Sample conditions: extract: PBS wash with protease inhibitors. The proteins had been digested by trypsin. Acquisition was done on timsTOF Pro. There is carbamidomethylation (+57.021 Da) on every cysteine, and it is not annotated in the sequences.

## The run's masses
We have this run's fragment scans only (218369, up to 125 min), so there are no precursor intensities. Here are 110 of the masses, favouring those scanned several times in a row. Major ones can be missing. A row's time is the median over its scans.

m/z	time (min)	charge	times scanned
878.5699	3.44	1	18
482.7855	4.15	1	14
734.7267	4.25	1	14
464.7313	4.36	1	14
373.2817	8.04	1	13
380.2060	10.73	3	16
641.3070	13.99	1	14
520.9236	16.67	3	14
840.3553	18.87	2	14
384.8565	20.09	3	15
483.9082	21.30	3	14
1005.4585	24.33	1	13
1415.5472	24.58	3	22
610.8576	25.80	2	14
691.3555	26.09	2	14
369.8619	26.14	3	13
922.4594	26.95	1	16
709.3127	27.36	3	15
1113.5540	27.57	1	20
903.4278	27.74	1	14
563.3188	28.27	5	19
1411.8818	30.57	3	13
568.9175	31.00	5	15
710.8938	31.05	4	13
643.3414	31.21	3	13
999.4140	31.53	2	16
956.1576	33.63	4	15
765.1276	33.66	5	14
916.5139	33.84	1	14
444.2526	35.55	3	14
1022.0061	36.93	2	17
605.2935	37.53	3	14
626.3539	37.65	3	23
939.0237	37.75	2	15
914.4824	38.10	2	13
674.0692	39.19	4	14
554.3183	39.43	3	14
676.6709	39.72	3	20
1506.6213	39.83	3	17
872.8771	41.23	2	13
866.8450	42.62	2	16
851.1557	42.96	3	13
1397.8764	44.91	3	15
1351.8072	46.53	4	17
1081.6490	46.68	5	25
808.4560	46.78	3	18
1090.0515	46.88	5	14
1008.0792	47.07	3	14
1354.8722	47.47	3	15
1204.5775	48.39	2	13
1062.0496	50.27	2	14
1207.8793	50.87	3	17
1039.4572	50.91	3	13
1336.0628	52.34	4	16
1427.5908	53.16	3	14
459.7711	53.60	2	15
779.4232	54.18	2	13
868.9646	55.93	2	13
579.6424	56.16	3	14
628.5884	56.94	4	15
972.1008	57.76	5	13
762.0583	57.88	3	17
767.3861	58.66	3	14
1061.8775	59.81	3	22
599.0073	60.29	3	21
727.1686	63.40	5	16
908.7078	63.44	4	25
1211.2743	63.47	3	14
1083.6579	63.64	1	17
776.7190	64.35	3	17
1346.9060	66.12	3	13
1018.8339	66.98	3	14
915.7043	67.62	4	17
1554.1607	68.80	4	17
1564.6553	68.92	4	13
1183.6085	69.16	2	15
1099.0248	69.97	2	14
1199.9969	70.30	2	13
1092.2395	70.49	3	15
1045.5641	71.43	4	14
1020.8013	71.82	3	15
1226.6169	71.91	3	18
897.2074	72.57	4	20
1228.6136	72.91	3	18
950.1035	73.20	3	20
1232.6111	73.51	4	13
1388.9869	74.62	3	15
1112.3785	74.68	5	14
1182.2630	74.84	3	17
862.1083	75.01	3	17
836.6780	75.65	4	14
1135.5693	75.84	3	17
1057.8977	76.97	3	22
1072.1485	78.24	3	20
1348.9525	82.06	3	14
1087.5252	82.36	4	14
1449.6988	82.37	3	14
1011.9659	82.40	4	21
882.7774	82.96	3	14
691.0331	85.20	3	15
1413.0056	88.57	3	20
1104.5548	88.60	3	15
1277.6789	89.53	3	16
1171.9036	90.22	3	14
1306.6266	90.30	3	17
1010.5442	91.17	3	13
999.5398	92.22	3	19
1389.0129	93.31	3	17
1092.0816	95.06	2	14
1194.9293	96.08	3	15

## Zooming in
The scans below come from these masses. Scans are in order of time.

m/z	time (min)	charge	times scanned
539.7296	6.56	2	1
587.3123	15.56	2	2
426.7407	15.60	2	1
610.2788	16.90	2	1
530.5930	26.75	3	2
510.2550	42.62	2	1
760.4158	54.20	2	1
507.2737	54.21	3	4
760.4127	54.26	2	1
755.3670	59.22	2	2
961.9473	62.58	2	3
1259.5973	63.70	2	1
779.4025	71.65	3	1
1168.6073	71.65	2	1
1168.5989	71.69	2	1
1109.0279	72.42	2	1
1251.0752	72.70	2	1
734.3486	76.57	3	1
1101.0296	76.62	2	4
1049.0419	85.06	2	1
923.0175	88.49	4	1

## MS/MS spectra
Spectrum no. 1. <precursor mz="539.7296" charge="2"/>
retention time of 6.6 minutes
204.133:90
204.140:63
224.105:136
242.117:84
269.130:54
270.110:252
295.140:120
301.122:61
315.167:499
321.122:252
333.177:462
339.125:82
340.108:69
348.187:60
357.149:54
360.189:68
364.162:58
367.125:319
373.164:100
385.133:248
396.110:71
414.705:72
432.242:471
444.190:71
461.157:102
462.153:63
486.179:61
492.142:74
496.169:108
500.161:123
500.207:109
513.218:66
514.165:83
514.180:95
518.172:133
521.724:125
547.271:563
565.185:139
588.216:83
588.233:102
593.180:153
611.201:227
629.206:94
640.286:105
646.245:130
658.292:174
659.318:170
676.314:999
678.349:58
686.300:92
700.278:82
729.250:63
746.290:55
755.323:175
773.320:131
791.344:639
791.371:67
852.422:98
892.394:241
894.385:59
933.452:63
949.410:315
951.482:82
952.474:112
Sequence: EGTDT[+27.9949]DVEGK [90%]
What each peak is:
204.133: y2
333.177: y3
432.242: y4
547.271: y5
676.314: y6
791.344: y7
892.394: y8
949.410: y9
746.290: b7
315.167: y3-H2O
658.292: y6-H2O
773.320: y7-H2O
270.110: b3-H2O
385.133: b4-H2O
514.180: b5-H2O
629.206: b6-H2O

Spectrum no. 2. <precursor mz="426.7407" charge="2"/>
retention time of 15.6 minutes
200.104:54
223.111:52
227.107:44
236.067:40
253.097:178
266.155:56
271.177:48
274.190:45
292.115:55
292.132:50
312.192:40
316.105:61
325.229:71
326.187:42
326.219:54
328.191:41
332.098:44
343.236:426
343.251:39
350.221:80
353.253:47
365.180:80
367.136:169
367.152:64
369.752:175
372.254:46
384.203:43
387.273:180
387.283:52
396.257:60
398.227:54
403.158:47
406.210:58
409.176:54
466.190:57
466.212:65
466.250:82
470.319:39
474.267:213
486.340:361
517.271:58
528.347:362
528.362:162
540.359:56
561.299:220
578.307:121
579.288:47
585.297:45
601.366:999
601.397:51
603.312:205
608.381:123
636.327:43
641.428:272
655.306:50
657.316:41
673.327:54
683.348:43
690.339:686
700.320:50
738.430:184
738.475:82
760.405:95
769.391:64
Sequence: GGHDVLVR [99%]
What each peak is:
274.190: y2
387.273: y3
486.340: y4
601.366: y5
738.430: y6
398.227: y7 2+
367.136: b4
466.212: b5
579.288: b6

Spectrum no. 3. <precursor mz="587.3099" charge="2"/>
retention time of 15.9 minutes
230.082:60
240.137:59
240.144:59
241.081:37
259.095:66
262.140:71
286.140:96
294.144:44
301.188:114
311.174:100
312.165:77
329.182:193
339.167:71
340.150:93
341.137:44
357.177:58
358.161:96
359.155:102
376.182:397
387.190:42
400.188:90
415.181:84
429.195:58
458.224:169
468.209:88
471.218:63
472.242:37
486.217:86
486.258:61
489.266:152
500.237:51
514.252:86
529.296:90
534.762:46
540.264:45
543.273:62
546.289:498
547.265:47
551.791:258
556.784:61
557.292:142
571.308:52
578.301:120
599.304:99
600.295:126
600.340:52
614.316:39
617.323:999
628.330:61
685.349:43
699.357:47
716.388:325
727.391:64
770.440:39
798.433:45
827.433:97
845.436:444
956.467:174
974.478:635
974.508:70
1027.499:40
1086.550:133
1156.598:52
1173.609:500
Sequence: unidentified

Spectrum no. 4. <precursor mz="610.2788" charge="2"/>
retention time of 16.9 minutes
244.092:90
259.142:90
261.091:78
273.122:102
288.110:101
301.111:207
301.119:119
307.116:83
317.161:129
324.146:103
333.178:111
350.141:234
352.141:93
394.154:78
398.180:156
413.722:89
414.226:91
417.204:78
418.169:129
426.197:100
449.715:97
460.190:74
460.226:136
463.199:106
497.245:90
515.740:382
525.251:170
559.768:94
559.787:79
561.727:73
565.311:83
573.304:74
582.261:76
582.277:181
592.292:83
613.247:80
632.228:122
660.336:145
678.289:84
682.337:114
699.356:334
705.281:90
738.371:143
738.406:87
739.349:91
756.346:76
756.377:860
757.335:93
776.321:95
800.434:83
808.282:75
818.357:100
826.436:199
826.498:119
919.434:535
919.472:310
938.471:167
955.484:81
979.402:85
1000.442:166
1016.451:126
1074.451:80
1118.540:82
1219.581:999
Sequence: GGGEYGQTWHK [90%]
What each peak is:
699.356: y5
756.377: y6
919.434: y7
460.226: y7 2+
301.111: b4
682.337: y5-NH3
738.371: y6-H2O
739.349: y6-NH3
515.740: y8-H2O 2+
632.228: b7-NH3
244.092: internal GGE

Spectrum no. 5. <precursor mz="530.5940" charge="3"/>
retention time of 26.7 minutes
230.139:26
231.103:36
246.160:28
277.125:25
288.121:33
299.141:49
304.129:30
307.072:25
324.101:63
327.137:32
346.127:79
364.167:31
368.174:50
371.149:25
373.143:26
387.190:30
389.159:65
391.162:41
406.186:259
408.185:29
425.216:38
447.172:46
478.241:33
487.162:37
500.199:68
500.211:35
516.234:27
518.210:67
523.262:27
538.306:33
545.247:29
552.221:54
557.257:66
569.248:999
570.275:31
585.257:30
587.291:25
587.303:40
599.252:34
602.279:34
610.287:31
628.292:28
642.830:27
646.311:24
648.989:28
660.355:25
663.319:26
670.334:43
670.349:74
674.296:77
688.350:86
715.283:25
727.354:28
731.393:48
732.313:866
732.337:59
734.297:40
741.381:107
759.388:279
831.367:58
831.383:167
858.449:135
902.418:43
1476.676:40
Sequence: LKTEDTAVYYCAR [99%]
What each peak is:
406.186: y3
569.248: y4
732.313: y5
831.383: y6
902.418: y7
1476.676: y12
587.303: b5
688.350: b6
759.388: b7
858.449: b8
389.159: y3-NH3
552.221: y4-NH3
715.283: y5-NH3
570.275: b5-NH3
670.334: b6-H2O
741.381: b7-H2O
660.355: a6
731.393: a7
288.121: internal DTA
324.101: internal YC
346.127: internal TED
387.190: internal DTAV
447.172: internal TEDT
487.162: internal YYC

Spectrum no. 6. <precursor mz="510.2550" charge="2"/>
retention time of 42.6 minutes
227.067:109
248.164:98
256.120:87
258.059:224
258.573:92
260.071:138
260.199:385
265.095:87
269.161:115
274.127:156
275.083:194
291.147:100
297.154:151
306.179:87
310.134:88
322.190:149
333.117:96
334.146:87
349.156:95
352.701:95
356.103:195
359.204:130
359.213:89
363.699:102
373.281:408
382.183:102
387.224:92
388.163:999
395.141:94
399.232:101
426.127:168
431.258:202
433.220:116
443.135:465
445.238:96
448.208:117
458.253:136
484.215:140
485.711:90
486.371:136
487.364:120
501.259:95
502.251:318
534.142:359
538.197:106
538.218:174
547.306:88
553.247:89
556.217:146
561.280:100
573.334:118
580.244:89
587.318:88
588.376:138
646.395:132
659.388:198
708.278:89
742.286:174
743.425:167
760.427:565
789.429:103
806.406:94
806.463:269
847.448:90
Sequence: [+27.9949]-ACNCLLLK [90%]
What each peak is:
260.199: y2
373.281: y3
486.371: y4
646.395: y5
760.427: y6
260.071: b2
534.142: b4
743.425: y6-NH3
356.103: b3-H2O
388.163: internal NCL

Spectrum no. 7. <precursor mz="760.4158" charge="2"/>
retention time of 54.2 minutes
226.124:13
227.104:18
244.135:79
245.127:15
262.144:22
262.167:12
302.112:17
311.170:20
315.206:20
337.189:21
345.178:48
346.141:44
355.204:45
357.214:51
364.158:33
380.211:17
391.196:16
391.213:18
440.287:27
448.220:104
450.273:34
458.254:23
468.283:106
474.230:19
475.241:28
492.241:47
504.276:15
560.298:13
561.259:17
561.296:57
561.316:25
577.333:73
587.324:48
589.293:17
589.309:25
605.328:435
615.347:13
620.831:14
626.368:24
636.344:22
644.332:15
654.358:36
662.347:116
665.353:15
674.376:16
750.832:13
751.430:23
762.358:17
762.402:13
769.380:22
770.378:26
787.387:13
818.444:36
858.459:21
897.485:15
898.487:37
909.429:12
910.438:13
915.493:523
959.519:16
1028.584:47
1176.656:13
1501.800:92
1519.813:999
Sequence: KD[+14.0157]SFIPGVTLWDK [65%]; else K[+14.0157]DSFIPGVTLWDK [20%]
Localization is not certain.
What each peak is under the best match:
262.144: y2
448.220: y3
561.296: y4
662.347: y5
818.444: y7
915.493: y8
458.254: y8 2+
1028.584: y9
345.178: b3
492.241: b4
605.328: b5
380.211: b7 2+
858.459: b8
959.519: b9
644.332: y5-H2O
897.485: y8-H2O
474.230: b4-H2O
587.324: b5-H2O
620.831: b11-H2O 2+
577.333: a5
1519.813: precursor
302.112: internal WD
468.283: internal PGVTL
654.358: internal PGVTLW

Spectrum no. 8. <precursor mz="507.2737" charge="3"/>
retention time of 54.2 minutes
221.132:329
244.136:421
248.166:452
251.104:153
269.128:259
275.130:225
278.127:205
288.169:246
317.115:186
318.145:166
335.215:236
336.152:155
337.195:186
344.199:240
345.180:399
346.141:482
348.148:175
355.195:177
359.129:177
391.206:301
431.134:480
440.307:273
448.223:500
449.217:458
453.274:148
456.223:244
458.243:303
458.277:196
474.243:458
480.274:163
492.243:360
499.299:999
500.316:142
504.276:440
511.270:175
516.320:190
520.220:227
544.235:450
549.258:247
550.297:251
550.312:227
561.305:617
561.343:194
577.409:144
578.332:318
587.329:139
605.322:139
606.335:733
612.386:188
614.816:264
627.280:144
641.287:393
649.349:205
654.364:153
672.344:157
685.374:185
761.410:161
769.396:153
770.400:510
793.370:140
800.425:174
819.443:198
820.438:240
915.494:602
Sequence: KD[+14.0157]SFIPGVTLWDK [70%]; else K[+14.0157]DSFIPGVTLWDK [20%]
Localization is not certain.
What each peak is under the best match:
448.223: y3
561.305: y4
761.410: y6
915.494: y8
458.243: y8 2+
345.180: b3
492.243: b4
605.322: b5
800.425: y7-H2O
474.243: b4-H2O
587.329: b5-H2O
355.195: internal PGVT
654.364: internal PGVTLW

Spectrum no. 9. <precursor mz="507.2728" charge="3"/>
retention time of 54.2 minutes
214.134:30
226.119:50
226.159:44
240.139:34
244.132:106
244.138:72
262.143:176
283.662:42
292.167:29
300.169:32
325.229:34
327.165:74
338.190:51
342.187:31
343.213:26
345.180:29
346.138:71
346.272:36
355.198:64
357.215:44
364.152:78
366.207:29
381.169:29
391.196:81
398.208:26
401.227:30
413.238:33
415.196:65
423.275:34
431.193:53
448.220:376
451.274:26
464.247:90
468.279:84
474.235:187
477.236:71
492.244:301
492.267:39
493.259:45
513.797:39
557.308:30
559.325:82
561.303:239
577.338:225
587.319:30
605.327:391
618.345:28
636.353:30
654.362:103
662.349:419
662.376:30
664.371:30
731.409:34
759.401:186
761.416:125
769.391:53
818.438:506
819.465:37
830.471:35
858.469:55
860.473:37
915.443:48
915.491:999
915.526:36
Sequence: KD[+14.0157]SFIPGVTLWDK [70%]; else K[+14.0157]DSFIPGVTLWDK [20%]
Localization is not certain.
What each peak is under the best match:
448.220: y3
561.303: y4
662.349: y5
761.416: y6
818.438: y7
915.491: y8
492.244: b4
605.327: b5
759.401: b7
858.469: b8
244.132: y2-H2O
431.193: y3-NH3
327.165: b3-H2O
474.235: b4-H2O
587.319: b5-H2O
464.247: a4
731.409: a7
830.471: a8
300.169: internal LW
346.138: internal D[+14.0157]SF-H2O
355.198: internal PGVT
364.152: internal D[+14.0157]SF
415.196: internal LWD
468.279: internal PGVTL
477.236: internal D[+14.0157]SFI
654.362: internal PGVTLW

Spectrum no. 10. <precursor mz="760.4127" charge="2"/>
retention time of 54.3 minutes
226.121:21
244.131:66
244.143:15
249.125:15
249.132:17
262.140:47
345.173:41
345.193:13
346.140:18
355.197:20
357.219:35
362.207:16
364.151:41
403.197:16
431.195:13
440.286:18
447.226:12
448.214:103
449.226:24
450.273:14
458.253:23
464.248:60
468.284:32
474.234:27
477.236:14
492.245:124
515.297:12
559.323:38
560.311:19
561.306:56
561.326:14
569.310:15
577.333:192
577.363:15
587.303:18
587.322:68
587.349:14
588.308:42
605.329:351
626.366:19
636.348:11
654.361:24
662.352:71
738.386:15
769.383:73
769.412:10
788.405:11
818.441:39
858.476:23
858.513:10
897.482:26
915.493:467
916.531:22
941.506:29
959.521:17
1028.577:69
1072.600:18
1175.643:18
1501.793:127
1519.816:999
Sequence: no peptide assigned

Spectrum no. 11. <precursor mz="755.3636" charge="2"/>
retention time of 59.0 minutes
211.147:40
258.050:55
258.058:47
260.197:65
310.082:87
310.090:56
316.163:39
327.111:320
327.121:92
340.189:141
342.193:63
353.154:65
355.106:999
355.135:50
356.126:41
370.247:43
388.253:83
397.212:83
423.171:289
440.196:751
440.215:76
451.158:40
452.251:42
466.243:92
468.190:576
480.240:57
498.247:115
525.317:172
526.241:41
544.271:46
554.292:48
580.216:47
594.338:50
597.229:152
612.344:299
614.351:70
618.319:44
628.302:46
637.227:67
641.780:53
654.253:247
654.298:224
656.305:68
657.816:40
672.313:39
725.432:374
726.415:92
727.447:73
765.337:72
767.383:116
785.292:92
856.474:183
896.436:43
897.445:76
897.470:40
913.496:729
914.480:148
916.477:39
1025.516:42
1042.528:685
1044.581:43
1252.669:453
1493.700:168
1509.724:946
Sequence: CN[-17.0265]PIEGMLSHQLK [90%]
What each peak is:
260.197: y2
388.253: y3
525.317: y4
612.344: y5
725.432: y6
856.474: y7
913.496: y8
1042.528: y9
1252.669: y11
258.058: b2
355.106: b3
468.190: b4
597.229: b5
654.253: b6
785.292: b7
370.247: y3-H2O
594.338: y5-H2O
1025.516: y9-NH3
618.319: y11-NH3 2+
451.158: b4-NH3
580.216: b5-NH3
637.227: b6-NH3
327.111: a3
440.196: a4
1509.724: precursor
353.154: internal SHQ
466.243: internal LSHQ

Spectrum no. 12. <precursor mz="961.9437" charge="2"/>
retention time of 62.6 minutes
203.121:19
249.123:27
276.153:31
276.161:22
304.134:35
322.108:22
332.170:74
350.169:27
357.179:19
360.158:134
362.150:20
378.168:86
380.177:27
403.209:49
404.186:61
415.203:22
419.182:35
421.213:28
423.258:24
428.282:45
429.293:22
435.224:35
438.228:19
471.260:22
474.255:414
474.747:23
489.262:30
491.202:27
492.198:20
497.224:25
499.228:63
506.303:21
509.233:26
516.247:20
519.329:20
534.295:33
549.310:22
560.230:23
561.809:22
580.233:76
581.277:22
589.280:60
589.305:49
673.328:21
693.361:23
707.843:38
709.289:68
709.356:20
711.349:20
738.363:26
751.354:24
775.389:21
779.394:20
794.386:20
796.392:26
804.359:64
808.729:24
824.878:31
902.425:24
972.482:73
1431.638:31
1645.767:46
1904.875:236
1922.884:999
Sequence: EFTMAEIEHFVDPTEK [99%]
What each peak is:
276.153: y2
474.255: y4
589.280: y5
972.482: y8
707.843: y12 2+
378.168: b3
580.233: b5
709.289: b6
360.158: b3-H2O
491.202: b4-H2O
804.359: b7-H2O
1431.638: b12-H2O
249.123: a2
350.169: a3
1922.884: precursor
304.134: internal TMA
499.228: internal HFVD
509.233: internal EIEH

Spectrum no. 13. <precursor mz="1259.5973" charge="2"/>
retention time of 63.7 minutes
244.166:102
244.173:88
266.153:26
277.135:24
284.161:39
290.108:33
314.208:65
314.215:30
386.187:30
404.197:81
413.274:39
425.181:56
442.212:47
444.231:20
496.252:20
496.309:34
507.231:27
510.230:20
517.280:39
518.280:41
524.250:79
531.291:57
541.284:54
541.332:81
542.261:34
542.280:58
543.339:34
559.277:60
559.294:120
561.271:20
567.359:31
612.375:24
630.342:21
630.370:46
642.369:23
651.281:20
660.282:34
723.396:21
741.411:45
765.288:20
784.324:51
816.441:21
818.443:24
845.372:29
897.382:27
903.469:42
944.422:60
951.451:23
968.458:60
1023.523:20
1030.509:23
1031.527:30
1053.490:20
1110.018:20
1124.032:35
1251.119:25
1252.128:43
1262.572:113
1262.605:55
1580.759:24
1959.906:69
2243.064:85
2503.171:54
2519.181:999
Sequence: QFPSVPVSIVSDSYDIYNACEK [60%]
What each peak is:
507.231: y4
784.324: y6
1262.572: y10
1959.906: y17
559.294: b5
2243.064: b20
442.212: b4-H2O
541.284: b5-H2O
542.261: b5-NH3
1251.119: precursor-NH3 2+

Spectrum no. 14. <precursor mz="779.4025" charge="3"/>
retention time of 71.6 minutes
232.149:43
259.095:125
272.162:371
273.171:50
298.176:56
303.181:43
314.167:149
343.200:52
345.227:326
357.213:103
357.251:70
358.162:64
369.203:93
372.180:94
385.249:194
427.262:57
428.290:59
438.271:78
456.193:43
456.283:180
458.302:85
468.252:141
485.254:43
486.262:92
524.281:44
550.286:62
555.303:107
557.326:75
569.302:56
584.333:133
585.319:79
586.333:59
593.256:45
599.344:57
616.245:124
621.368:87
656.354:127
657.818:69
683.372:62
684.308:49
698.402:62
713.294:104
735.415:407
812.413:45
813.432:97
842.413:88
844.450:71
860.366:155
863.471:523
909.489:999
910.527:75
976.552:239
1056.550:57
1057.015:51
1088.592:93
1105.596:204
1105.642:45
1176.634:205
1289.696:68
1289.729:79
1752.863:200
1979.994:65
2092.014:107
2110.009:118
Sequence: LIEEVEEMLNNLPGVTSVHGR [90%]
What each peak is:
369.203: y3
555.303: y5
656.354: y6
909.489: y9
812.413: y15 2+
1752.863: y16
2110.009: y19
485.254: b4
584.333: b5
842.413: b7
2092.014: y19-H2O
358.162: internal EEV

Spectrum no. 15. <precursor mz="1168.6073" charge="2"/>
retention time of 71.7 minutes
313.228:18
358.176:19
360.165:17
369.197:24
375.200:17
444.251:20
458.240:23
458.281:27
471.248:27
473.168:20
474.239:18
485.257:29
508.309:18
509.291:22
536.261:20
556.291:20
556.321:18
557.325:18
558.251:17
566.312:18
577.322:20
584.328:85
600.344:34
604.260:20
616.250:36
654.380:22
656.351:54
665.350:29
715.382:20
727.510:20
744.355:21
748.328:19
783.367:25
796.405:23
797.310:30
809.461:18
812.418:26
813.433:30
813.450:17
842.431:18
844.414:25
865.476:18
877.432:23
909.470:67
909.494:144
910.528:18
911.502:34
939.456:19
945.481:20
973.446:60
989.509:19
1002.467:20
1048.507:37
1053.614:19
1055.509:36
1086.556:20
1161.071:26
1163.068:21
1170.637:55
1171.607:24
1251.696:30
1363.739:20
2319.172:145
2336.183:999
Same neutral mass as scan 14, in a different charge state and at about the same time. Shared peaks include that scan's b4, b5, y3, y6, y9 and y15 2+.
Sequence: LIEEVEEMLNNLPGVTSVHGR [90%]
What each peak is:
369.197: y3
656.351: y6
909.494: y9
1363.739: y13
812.418: y15 2+
1055.509: y19 2+
485.257: b4
584.328: b5
973.446: b8
1086.556: b9
566.312: b5-H2O
2336.183: precursor

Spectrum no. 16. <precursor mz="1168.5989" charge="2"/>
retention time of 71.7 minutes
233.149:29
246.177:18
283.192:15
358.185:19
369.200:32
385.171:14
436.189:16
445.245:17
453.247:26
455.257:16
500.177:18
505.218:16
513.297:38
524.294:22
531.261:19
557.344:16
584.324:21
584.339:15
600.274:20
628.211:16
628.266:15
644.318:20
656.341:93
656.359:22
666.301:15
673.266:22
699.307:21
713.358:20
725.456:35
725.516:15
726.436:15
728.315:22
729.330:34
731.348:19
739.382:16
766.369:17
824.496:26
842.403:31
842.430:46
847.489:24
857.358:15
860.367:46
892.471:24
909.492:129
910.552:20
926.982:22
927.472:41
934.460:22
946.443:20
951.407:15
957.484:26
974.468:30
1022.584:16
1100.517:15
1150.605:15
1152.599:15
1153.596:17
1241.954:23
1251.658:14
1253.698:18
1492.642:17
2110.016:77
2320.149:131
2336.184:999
The same neutral mass as scan 14, at another charge and at about the same time. Recurring here: that scan's b5, b7, y3, y6, y9 and y19.
Sequence: LIEEVEEMLNNLPGVTSVHGR [90%]
What each peak is:
369.200: y3
656.341: y6
909.492: y9
1022.584: y10
2110.016: y19
584.324: b5
713.358: b6
842.403: b7
892.471: y9-NH3
739.382: y14-NH3 2+
2336.184: precursor

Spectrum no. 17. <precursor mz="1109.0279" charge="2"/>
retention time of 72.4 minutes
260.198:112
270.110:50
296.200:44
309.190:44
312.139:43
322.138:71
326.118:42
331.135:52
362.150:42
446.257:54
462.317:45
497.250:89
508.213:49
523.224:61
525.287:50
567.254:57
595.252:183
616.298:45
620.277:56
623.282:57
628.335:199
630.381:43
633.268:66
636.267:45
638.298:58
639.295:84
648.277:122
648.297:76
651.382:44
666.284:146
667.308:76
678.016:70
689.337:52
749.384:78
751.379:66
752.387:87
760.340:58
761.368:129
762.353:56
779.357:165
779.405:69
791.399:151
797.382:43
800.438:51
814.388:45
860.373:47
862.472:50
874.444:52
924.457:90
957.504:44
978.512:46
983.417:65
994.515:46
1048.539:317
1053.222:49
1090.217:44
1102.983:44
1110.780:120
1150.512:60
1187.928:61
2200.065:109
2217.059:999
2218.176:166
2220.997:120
Sequence: GYTSWAIGM[+15.9949]SVADLCESILK [90%]
What each peak is:
260.198: y2
749.384: y6
862.472: y7
1048.539: y9
322.138: b3
595.252: b5
666.284: b6
779.357: b7
983.417: b9
648.277: b6-H2O
761.368: b7-H2O
567.254: a5
751.379: a7
2217.059: precursor

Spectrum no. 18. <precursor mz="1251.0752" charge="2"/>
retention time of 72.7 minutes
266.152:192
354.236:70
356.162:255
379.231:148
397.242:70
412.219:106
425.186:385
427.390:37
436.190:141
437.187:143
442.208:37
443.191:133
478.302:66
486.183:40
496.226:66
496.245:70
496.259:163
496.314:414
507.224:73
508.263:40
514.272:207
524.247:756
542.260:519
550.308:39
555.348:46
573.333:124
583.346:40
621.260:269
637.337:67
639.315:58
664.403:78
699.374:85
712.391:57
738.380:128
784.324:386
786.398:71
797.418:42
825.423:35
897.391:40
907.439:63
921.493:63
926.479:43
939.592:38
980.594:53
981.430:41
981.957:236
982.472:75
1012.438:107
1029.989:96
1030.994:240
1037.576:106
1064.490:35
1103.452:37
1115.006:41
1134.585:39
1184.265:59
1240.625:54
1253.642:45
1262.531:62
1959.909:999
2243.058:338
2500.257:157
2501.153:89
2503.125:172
Sequence: [-17.0265]-QFPSVPVSIVSDSYDIYNACEK [99%]
What each peak is:
436.190: y3
507.224: y4
621.260: y5
784.324: y6
1012.438: y8
1262.531: y10
1959.909: y17
1029.989: y18 2+
2243.058: y20
356.162: b3
443.191: b4
542.260: b5
639.315: b6
738.380: b7
825.423: b8
1037.576: b10
1064.490: y19-H2O 2+
425.186: b4-H2O
524.247: b5-H2O
797.418: a8
2501.153: precursor
397.242: internal PVSI
496.314: internal PVSIV
583.346: internal PVSIVS

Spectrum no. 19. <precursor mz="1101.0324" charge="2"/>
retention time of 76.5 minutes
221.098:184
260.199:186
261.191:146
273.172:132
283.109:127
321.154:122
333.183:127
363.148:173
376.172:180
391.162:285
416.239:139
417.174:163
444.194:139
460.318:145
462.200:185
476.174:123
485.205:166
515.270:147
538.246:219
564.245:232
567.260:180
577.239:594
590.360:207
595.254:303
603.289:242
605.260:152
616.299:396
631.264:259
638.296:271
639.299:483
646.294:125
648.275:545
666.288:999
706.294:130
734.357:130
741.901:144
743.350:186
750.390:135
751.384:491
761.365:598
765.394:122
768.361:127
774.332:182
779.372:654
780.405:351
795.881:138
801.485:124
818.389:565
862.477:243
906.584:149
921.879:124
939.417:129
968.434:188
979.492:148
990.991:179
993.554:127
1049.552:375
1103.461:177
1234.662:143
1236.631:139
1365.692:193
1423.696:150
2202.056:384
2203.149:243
Against scan 17, this peptide measures about 15.99 Da lighter. The peaks in common include that scan's b5, b6, b7, y2 and y7.
Sequence: GYTSWAIGMSVADLCESILK [90%]
What each peak is:
260.199: y2
460.318: y4
862.477: y7
1234.662: y11
1365.692: y12
990.991: y18 2+
221.098: b2
595.254: b5
666.288: b6
779.372: b7
391.162: b4-H2O
577.239: b5-H2O
648.275: b6-H2O
761.365: b7-H2O
818.389: b8-H2O
567.260: a5
638.296: a6
751.384: a7

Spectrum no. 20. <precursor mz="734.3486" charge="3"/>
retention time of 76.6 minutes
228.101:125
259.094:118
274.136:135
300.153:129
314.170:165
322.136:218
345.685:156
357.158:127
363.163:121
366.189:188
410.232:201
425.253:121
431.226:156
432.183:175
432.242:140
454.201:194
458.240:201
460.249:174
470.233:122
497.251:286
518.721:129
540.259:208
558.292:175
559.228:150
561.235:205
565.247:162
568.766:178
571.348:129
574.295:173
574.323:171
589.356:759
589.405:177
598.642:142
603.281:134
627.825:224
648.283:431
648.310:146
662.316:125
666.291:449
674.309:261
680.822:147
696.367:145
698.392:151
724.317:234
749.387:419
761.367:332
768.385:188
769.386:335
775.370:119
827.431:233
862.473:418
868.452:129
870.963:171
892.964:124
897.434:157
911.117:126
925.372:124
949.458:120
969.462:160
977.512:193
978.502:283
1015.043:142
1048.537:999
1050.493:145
Relative to scan 17, this peptide measures about 16.02 Da lighter. Recurring here: that scan's b3, b6, y6, y7 and y9.
Sequence: GYTSWAIGMSVADLCESILK [90%]
What each peak is:
589.356: y5
749.387: y6
862.473: y7
977.512: y8
1048.537: y9
768.385: y14 2+
322.136: b3
666.291: b6
571.348: y5-H2O
366.189: y6-H2O 2+
648.283: b6-H2O
761.367: b7-H2O
458.240: internal SWAI

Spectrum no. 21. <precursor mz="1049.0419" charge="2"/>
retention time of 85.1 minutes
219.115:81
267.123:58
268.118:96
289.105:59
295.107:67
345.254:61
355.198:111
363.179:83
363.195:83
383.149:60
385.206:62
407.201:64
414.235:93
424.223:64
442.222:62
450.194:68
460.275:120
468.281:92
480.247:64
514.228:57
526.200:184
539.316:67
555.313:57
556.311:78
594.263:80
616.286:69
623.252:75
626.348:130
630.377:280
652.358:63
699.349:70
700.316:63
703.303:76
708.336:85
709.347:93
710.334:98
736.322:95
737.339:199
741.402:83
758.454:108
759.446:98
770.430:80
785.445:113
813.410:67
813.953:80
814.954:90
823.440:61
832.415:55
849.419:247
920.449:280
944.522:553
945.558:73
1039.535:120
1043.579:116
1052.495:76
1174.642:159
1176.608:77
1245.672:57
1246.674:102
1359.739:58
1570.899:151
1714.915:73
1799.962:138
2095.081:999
Sequence: YMSSGP[+15.9949]IVAMVWQGLDVVK isolated at M+1 [85%]; else YMSSGPIVAM[+15.9949]VWQGLDVVK isolated at M+1 [10%]
Localization is not certain.
What each peak is under the best match:
345.254: y3
460.275: y4
630.377: y6
758.454: y7
944.522: y8
1043.579: y9
1174.642: y10
1245.672: y11
1714.915: y16
295.107: b2
526.200: b5
741.402: y7-NH3
1039.535: precursor-H2O 2+
385.206: internal GLDV
1246.674: y11 13C

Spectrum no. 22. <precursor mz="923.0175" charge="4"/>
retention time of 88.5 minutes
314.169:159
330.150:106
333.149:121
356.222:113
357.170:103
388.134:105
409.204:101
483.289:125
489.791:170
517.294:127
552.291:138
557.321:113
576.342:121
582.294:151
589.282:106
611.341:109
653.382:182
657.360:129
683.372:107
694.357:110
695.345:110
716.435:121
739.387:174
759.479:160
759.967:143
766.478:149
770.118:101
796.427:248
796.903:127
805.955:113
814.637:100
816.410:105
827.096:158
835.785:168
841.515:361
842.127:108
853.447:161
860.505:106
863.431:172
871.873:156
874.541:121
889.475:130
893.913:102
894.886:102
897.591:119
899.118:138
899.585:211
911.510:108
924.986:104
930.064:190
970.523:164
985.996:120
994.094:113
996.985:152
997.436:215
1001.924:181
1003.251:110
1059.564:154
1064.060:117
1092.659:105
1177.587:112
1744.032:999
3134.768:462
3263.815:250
Sequence: IAELEMGLLHLQQNIEIPEISLLIHPIISNVAK [60%]
What each peak is:
841.515: y8
489.791: y9 2+
759.479: y14 2+
1744.032: y16
314.169: b3
970.523: b9

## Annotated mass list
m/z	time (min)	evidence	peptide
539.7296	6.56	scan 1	EGTDT[+27.9949]DVEGK
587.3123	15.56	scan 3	not assigned
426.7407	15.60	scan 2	GGHDVLVR
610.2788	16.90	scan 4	GGGEYGQTWHK
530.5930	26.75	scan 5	LKTEDTAVYYCAR
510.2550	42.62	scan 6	[+27.9949]-ACNCLLLK
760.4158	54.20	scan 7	KD[+14.0157]SFIPGVTLWDK (site uncertain)
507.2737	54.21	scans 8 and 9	KD[+14.0157]SFIPGVTLWDK (site uncertain)
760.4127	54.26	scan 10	not assigned
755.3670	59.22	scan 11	CN[-17.0265]PIEGMLSHQLK
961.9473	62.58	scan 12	EFTMAEIEHFVDPTEK
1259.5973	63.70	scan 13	QFPSVPVSIVSDSYDIYNACEK (uncertain)
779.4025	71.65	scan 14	LIEEVEEMLNNLPGVTSVHGR
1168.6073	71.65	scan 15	LIEEVEEMLNNLPGVTSVHGR
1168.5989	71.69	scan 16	LIEEVEEMLNNLPGVTSVHGR
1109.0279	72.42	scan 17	GYTSWAIGM[+15.9949]SVADLCESILK
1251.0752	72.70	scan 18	[-17.0265]-QFPSVPVSIVSDSYDIYNACEK
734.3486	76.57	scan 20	GYTSWAIGMSVADLCESILK
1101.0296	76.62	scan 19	GYTSWAIGMSVADLCESILK
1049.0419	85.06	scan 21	YMSSGP[+15.9949]IVAMVWQGLDVVK isolated at M+1 (site uncertain)
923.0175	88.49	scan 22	IAELEMGLLHLQQNIEIPEISLLIHPIISNVAK (uncertain)